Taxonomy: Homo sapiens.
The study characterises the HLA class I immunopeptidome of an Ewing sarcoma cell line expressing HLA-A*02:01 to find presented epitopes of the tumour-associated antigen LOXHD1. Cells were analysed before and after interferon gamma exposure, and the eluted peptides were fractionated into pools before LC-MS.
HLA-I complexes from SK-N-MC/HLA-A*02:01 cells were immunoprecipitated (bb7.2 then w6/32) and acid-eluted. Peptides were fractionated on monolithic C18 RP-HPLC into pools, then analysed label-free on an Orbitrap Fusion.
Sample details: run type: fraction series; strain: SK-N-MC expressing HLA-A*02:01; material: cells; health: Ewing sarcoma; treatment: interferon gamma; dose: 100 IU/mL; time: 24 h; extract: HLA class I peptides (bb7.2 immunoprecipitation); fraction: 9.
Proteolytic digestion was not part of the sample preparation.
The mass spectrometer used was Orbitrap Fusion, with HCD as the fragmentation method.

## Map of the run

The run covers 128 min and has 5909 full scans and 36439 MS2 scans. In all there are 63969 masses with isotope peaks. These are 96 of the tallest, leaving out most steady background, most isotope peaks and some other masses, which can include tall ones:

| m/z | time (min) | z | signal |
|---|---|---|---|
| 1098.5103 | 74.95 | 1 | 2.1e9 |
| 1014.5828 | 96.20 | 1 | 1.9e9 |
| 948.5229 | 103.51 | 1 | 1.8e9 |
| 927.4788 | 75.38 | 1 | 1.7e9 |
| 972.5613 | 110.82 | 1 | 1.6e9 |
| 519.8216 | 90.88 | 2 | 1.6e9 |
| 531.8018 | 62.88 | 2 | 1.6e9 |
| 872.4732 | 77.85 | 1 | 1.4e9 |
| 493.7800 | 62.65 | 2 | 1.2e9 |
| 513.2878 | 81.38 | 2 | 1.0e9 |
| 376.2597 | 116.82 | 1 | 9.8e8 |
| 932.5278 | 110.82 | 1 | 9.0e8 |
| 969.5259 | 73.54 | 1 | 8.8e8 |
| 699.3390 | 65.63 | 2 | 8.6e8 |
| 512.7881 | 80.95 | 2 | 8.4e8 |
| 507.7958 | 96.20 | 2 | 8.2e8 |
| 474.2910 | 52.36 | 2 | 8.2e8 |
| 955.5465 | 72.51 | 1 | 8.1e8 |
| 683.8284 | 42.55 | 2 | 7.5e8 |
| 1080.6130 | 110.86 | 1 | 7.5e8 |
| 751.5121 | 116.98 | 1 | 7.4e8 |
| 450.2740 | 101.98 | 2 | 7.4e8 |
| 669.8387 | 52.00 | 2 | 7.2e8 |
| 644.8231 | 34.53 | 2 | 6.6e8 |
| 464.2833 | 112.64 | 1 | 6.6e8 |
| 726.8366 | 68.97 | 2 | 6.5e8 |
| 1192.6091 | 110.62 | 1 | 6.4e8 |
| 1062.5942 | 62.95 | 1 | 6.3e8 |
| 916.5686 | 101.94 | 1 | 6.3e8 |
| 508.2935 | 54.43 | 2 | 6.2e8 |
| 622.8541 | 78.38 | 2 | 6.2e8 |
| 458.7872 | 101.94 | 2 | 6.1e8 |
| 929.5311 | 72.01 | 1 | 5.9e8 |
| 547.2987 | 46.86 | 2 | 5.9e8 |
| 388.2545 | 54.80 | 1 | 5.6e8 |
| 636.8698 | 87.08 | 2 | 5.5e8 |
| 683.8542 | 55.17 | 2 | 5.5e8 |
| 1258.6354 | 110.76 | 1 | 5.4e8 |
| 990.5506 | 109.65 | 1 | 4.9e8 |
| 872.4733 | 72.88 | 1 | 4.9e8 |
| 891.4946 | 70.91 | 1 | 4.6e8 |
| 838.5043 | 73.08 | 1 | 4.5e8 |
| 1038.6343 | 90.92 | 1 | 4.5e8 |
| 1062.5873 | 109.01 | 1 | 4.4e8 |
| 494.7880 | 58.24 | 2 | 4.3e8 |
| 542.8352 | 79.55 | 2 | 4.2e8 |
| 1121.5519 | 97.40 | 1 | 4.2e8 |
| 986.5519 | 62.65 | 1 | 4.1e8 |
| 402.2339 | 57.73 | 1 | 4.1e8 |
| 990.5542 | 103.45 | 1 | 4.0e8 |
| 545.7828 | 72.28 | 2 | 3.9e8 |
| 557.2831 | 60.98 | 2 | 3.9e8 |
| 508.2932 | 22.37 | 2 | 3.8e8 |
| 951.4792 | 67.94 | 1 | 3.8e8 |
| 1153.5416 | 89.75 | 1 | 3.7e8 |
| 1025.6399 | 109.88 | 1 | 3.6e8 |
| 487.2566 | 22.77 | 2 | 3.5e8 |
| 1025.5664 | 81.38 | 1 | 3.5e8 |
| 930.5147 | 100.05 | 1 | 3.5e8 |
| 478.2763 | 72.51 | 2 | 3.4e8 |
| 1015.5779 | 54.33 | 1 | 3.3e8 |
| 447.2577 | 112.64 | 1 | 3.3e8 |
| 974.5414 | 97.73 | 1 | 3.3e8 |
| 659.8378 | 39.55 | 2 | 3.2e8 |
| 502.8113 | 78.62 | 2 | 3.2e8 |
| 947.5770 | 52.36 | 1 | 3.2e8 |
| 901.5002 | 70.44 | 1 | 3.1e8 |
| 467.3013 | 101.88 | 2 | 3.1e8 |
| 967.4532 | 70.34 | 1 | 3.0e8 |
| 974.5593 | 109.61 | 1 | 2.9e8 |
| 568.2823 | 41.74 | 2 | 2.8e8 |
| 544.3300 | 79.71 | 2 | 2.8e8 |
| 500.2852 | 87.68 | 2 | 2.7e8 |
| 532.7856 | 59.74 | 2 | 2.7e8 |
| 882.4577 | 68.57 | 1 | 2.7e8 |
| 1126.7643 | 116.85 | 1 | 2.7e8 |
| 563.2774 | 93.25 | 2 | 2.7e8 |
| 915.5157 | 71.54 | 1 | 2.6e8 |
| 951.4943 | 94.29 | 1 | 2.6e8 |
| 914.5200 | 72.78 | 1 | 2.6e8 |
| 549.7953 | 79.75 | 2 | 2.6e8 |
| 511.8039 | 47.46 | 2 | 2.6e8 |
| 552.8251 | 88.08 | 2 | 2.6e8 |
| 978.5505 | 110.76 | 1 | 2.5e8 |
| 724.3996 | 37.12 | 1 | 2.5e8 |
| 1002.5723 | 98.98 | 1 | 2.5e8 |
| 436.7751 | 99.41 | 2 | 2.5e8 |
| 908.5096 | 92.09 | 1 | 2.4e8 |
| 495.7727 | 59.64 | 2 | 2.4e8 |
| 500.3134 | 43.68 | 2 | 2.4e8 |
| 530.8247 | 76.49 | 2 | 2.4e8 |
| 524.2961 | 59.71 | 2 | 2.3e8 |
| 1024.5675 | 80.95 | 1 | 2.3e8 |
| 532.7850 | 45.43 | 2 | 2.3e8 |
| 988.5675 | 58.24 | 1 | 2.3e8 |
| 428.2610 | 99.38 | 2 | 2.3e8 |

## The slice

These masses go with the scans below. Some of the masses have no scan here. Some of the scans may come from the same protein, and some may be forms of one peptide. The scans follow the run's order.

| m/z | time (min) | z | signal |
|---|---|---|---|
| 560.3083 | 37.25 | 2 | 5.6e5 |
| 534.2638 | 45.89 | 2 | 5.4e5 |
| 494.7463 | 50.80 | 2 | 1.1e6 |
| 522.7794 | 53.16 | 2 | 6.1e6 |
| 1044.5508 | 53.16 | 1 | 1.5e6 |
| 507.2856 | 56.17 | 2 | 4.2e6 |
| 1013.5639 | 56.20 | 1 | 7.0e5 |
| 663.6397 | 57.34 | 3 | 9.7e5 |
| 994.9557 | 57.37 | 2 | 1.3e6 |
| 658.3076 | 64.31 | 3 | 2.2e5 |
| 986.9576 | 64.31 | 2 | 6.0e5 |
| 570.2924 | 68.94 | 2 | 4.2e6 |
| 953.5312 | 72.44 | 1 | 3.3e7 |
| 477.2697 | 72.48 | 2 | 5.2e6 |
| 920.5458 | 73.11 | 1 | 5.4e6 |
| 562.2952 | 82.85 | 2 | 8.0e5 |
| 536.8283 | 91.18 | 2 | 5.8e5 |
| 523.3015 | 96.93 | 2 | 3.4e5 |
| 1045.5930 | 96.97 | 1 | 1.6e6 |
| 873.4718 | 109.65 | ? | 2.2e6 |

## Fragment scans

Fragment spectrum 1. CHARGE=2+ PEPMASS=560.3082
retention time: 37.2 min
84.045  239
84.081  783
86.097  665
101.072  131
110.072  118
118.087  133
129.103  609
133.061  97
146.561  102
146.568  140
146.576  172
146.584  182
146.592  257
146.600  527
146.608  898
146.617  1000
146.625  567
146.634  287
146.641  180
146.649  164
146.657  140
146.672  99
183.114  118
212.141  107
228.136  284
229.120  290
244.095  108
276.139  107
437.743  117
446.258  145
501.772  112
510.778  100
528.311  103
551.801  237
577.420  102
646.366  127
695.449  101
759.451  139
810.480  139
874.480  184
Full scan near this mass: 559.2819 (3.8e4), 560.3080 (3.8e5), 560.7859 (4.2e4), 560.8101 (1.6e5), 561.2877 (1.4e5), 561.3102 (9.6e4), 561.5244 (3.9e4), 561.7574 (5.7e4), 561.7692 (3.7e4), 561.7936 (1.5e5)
Peak labels:
y1: 118.087
b2: 276.139
b5: 646.366
b6: 759.451
b7: 874.480
b7++: 437.743
b8++: 501.772
y2-H2O: 228.136
y2-NH3: 229.120
b2-CH4SO: 212.141
b6-CH4SO: 695.449
b7-CH4SO: 810.480
p-CH4SO++: 528.311
p-NH3++: 551.801
immonium E-H2O: 84.045
immonium K-NH3: 84.081
immonium L/I: 86.097
immonium Q: 101.072
Proposed peptide: KM(ox)KIELDQV, 0.99

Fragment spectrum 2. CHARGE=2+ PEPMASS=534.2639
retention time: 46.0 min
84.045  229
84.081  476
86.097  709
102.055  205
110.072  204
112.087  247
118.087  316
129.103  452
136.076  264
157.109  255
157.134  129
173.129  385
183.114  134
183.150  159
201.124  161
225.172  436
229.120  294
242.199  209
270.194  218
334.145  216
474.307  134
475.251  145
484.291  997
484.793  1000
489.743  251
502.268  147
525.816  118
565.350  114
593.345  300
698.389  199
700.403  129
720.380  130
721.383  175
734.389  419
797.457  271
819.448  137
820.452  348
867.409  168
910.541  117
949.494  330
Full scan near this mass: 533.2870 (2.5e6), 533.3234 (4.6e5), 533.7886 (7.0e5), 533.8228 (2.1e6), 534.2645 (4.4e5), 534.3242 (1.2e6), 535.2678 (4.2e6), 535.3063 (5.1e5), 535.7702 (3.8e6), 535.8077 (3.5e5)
Peak labels:
y3: 334.145
y7: 867.409
b2: 201.124
b6: 734.389
b8++: 489.743
b2-H2O: 183.114
a2: 173.129
p-CH4SO++: 502.268
immonium E-H2O: 84.045
immonium L/I: 86.097
immonium E: 102.055
immonium R-NH3: 112.087
Proposed peptide: SLFRTEPM(ox)A, 0.90
Apparently also in the isolation window: RLPPELSRV [z=2] - y1 118.087, b2 270.194, y4 474.307, b5 593.345, y6 700.403, y7 797.457, y8 910.541

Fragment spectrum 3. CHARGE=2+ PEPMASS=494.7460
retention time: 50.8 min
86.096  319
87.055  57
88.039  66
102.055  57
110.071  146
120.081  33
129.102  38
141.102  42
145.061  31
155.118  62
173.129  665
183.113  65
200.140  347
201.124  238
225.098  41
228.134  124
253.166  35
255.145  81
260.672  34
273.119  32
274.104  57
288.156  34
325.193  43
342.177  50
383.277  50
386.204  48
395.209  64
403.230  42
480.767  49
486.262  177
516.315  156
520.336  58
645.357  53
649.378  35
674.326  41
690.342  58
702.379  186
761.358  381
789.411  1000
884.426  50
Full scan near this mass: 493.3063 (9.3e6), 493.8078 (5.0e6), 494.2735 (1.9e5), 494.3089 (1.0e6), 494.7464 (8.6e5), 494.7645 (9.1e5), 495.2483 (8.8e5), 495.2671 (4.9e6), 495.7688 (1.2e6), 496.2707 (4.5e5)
Peak labels:
y2: 255.145
y3: 342.177
y6: 674.326
y7: 761.358
b2: 228.134
a1: 87.055
a2: 200.140
int SNA: 273.119
int ISNA: 386.204
immonium L/I: 86.096
immonium H: 110.071
immonium F: 120.081
Proposed peptide: NISNAFSHV, 0.99
Apparently also in the isolation window: SLSGELREV [z=2] - b2 201.124, b3 288.156, y3 403.230, y4 516.315, y5 645.357, y6 702.379, y7 789.411

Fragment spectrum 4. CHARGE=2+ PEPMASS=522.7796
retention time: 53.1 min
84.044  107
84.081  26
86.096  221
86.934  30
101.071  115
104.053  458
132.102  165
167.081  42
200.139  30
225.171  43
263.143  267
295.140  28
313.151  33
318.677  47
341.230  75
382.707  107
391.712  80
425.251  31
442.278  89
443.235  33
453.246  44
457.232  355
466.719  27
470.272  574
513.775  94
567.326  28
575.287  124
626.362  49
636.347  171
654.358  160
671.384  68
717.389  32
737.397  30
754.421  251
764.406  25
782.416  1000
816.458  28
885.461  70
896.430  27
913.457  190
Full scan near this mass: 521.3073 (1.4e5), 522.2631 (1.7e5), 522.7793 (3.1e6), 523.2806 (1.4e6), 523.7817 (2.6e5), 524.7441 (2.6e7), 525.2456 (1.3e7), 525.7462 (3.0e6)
Peak labels:
y1: 132.102
y2: 263.143
y5: 575.287
b3: 341.230
b4: 470.272
b5: 567.326
b6: 654.358
b7: 782.416
b7++: 391.712
b8: 913.457
b8++: 457.232
b4-NH3: 453.246
b6-H2O: 636.347
b6-H2O++: 318.677
b7-H2O: 764.406
b7-H2O++: 382.707
b8-NH3: 896.430
a4: 442.278
a6: 626.362
a7: 754.421
a8: 885.461
p-H2O++: 513.775
int PSQ-H2O: 295.140
int PSQ: 313.151
immonium E-H2O: 84.044
immonium L/I: 86.096
immonium Q: 101.071
immonium M: 104.053
Proposed peptide: RLAEPSQML, 0.99

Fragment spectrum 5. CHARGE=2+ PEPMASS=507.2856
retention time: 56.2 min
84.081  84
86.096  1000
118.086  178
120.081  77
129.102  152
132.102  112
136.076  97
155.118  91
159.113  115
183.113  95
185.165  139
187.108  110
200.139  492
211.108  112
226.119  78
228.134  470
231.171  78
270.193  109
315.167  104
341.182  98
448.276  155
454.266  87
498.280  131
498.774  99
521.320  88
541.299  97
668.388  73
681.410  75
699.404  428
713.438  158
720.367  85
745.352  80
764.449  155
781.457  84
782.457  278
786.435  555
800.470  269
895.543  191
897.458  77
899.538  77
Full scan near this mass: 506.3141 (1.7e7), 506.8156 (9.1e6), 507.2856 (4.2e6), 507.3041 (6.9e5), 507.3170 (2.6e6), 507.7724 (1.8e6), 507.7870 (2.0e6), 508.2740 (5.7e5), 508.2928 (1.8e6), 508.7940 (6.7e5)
Peak labels:
y1: 132.102
y6: 699.404
y7: 786.435
b2: 228.134
b3: 315.167
b2-NH3: 211.108
a2: 200.139
p-H2O++: 498.280
p-NH3++: 498.774
int PDK: 341.182
int PDKI: 454.266
immonium K-NH3: 84.081
immonium L/I: 86.096
Proposed peptide: NLSPDKINL, 0.90
Apparently also in the isolation window: RLPPGFNDV [z=2] - y1 118.086, b2 270.193, b5 521.320, b6 668.388, y7 745.352, b8 897.458

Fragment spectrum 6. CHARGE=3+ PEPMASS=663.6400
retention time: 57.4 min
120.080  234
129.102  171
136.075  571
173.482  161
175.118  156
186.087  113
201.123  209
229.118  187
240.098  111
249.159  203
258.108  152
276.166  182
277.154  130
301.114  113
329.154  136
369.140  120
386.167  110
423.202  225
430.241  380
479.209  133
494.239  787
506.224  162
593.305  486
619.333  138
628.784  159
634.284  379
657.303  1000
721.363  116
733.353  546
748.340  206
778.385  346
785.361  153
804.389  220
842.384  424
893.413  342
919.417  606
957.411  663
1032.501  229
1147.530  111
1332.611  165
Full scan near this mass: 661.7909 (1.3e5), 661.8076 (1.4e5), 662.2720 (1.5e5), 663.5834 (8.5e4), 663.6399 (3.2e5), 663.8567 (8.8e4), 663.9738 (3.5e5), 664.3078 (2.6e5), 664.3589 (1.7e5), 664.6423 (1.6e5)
Peak labels:
y1: 175.118
y2: 276.166
y3: 423.202
y4: 494.239
y5: 657.303
y5++: 329.154
y6: 785.361
y7: 842.384
y8: 957.411
y8++: 479.209
y11++: 628.784
b4: 506.224
b5: 634.284
b6: 733.353
b7: 804.389
b8: 919.417
b9: 1032.501
b10: 1147.530
b12: 1332.611
y4-CH4SO: 430.241
y5-CH4SO: 593.305
y6-CH4SO: 721.363
y7-CH4SO: 778.385
y8-CH4SO: 893.413
int GQ: 186.087
int DI-CO: 201.123
int DI: 229.118
int QE-H2O: 240.098
int QE: 258.108
int DGQ: 301.114
int QEQ: 386.167
immonium F: 120.080
immonium Y: 136.075
Proposed peptide: FTQEQVADIDGQYAM(ox)TR, 0.99

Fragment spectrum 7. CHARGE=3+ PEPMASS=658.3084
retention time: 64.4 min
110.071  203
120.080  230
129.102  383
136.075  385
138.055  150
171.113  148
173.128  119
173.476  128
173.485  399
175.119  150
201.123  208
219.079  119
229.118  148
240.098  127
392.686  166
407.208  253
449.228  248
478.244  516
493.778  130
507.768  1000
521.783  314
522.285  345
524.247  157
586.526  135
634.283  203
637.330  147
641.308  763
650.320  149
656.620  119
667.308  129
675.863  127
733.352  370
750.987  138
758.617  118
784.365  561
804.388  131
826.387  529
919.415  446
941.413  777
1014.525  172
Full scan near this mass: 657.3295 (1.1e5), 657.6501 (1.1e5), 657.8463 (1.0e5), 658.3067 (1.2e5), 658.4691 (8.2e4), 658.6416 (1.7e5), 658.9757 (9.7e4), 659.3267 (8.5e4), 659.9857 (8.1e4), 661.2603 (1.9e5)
Relative to scan 6, this peptide measures about 15.99 Da lighter. Shared peaks include scan 6's b5, b6, b7, b8 and y1. Shifted by that mass: scan 6's y3 to 407.208, y4 to 478.244, y5 to 641.308, y7 to 826.387, y8 to 941.413.
Peak labels:
y1: 175.119
y3: 407.208
y4: 478.244
y5: 641.308
y7: 826.387
y8: 941.413
b5: 634.283
b6: 733.352
b7: 804.388
b8: 919.415
int VA: 171.113
int DI-CO: 201.123
int DI: 229.118
immonium F: 120.080
immonium Y: 136.075
Proposed peptide: FTQEQVADIDGQYAMTR, 0.99

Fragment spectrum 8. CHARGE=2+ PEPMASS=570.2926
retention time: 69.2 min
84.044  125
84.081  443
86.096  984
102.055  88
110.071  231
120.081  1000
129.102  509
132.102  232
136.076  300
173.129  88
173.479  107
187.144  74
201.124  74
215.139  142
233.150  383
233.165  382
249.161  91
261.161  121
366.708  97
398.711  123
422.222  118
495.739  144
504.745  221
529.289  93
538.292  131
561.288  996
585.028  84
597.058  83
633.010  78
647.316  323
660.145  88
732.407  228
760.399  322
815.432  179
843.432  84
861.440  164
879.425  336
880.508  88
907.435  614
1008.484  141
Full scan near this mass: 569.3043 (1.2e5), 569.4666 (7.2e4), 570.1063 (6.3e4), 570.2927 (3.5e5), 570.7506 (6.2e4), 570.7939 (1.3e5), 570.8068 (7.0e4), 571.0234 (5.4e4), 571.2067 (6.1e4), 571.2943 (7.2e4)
Peak labels:
y1: 132.102
y2: 233.150
y7: 879.425
b2: 261.161
b5: 647.316
b6: 760.399
b7: 907.435
b8: 1008.484
b8++: 504.745
y2-H2O: 215.139
y7-CH4SO: 815.432
b7-CH4SO: 843.432
b8-H2O++: 495.739
a2: 233.165
a6: 732.407
p-CH4SO++: 538.292
p-H2O++: 561.288
immonium L/I: 86.096
immonium F: 120.081
Proposed peptide: FLDRDLM(ox)TL, 0.99

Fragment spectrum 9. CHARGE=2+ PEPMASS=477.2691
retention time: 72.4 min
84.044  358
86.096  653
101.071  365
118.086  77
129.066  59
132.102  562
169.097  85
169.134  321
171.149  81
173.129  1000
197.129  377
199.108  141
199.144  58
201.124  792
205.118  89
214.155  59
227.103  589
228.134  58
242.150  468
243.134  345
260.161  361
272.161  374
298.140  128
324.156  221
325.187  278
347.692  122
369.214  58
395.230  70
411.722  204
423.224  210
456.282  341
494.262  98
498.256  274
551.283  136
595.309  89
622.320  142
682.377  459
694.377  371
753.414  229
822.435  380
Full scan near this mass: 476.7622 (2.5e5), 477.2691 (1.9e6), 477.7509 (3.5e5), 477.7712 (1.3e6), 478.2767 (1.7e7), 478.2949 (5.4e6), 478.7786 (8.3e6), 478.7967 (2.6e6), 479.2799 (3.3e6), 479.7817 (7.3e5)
Peak labels:
y1: 132.102
y2: 260.161
y4: 456.282
y6: 682.377
y7: 753.414
b2: 201.124
b3: 272.161
b4: 369.214
b5: 498.256
b6: 595.309
b7: 694.377
b8: 822.435
y2-H2O: 242.150
y2-NH3: 243.134
a2: 173.129
int AP: 169.097
int PV-CO: 169.134
int PV: 197.129
int PE-CO: 199.108
int PE: 227.103
int VQ: 228.134
int APE: 298.140
int PEP: 324.156
int PVQ: 325.187
int PEPV: 423.224
int PEPVQ: 551.283
immonium E-H2O: 84.044
immonium L/I: 86.096
immonium Q: 101.071
Proposed peptide: SLAPEPVQI, 0.99

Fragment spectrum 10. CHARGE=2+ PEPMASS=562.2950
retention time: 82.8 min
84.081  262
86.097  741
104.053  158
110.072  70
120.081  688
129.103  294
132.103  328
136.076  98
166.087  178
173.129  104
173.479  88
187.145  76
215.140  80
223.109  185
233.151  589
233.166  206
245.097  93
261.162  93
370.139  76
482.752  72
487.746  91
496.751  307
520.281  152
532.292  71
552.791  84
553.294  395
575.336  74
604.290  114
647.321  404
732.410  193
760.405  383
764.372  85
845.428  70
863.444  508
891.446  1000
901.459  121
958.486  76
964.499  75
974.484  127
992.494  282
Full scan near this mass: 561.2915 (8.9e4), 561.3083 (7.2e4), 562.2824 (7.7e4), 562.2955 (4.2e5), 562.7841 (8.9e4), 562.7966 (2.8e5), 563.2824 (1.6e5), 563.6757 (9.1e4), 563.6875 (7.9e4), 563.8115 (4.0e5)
Compared with scan 8, this peptide measures about 16.00 Da lighter. The peaks in common include that scan's b2, b5, b6, y1 and y2. Shifted by that mass, divided by the ion's charge: scan 8's b7 to 891.446, b8 to 992.494, b8++ to 496.751.
Peak labels:
y1: 132.103
y2: 233.151
b2: 261.162
b4: 532.292
b5: 647.321
b6: 760.405
b7: 891.446
b8: 992.494
b8++: 496.751
y2-H2O: 215.140
y7-H2O: 845.428
b8-H2O: 974.484
b8-H2O++: 487.746
a2: 233.166
a6: 732.410
a8: 964.499
p-H2O++: 553.294
immonium L/I: 86.097
immonium M: 104.053
immonium F: 120.081
Proposed peptide: FLDRDLMTL, 0.99

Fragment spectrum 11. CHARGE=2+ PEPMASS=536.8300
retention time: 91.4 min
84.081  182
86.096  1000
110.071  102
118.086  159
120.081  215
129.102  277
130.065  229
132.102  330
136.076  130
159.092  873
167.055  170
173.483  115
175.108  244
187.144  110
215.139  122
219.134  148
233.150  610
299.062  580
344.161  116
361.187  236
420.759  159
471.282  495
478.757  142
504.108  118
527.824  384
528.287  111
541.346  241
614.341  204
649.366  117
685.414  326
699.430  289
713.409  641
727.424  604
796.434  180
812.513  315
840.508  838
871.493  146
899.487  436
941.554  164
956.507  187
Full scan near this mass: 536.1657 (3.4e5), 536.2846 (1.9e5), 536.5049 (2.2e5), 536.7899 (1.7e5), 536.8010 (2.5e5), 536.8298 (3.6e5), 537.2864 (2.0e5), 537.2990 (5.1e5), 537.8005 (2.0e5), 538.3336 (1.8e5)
Peak labels:
y1: 132.102
y2: 233.150
b5: 541.346
b6: 727.424
b7: 840.508
b7++: 420.759
b8: 941.554
b8++: 471.282
y2-H2O: 215.139
a6: 699.430
a7: 812.513
p-H2O++: 527.824
immonium L/I: 86.096
immonium W: 159.092
Proposed peptide: RLVATWLTL, 0.99
Apparently also in the isolation window: RTWLGVWGV [z=2] - y1 118.086, y2 175.108, y3 361.187, b5 614.341, b6 713.409, b7 899.487, b8 956.507

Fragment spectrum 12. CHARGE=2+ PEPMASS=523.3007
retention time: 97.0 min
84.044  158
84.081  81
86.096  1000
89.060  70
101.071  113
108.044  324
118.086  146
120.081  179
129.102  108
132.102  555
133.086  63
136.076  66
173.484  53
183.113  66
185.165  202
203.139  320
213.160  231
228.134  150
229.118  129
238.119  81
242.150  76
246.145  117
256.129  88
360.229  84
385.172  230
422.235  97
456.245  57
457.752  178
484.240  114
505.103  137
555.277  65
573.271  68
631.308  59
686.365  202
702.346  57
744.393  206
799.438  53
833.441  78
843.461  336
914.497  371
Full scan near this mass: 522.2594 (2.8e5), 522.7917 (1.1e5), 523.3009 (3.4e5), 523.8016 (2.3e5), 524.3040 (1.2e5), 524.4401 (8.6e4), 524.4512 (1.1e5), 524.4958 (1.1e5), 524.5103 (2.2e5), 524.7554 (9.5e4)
Peak labels:
y1: 132.102
y2: 203.139
y7: 686.365
y8: 833.441
b2: 213.160
b3: 360.229
b7: 744.393
b8: 843.461
b9: 914.497
a2: 185.165
int EV: 229.118
int PSA-H2O: 238.119
int PSA: 256.129
int PSAE: 385.172
int PSAEV: 484.240
int PSAEVA: 555.277
immonium E-H2O: 84.044
immonium L/I: 86.096
immonium F: 120.081
Proposed peptide: VLFPSAEVAL, 0.90

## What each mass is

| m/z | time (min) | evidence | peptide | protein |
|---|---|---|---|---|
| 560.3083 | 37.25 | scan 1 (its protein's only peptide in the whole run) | KM(ox)KIELDQV | CCDC90B (rests on one peptide) |
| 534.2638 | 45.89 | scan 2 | SLFRTEPM(ox)A | CTNNB1 |
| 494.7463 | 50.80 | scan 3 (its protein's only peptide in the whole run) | NISNAFSHV | SECTM1 (rests on one peptide) |
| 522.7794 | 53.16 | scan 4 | RLAEPSQML | CTNNB1 |
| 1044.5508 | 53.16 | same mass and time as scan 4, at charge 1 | RLAEPSQML | CTNNB1 |
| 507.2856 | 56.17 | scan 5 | NLSPDKINL | BLTP3A (or a close relative) |
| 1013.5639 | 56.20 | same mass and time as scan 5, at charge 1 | NLSPDKINL | BLTP3A (or a close relative) |
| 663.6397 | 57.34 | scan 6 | FTQEQVADIDGQYAM(ox)TR | CTNNB1 |
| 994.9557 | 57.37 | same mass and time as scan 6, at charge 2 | FTQEQVADIDGQYAM(ox)TR | CTNNB1 |
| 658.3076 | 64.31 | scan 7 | FTQEQVADIDGQYAMTR | CTNNB1 |
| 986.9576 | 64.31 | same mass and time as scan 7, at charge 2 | FTQEQVADIDGQYAMTR | CTNNB1 |
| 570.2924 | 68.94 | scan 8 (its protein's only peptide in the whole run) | FLDRDLM(ox)TL | FECH (rests on one peptide) |
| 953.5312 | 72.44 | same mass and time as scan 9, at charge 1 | SLAPEPVQI | BLTP3A |
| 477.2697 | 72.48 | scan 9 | SLAPEPVQI | BLTP3A |
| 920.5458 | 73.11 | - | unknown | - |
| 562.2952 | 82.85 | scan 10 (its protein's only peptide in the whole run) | FLDRDLMTL | FECH (rests on one peptide) |
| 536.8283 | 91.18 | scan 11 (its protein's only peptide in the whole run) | RLVATWLTL | LCLAT1 (rests on one peptide) |
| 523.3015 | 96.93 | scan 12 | VLFPSAEVAL | BLTP3A |
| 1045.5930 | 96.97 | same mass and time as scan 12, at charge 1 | VLFPSAEVAL | BLTP3A |
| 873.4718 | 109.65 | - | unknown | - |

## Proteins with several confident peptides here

- Scans 2, 4, 6 and 7: 3 peptides of Catenin beta-1 (CTNNB1, P35222). These scans cover residues 74-90, 124-132 and 681-689 of its 781 residues.
- Scans 5, 9 and 12: 3 peptides of Bridge-like lipid transfer protein family member 3A (BLTP3A, Q6BDS2). These scans cover residues 19-27, 273-281 and 873-882 of its 1440 residues. 1 of the peptides could also come from a close relative.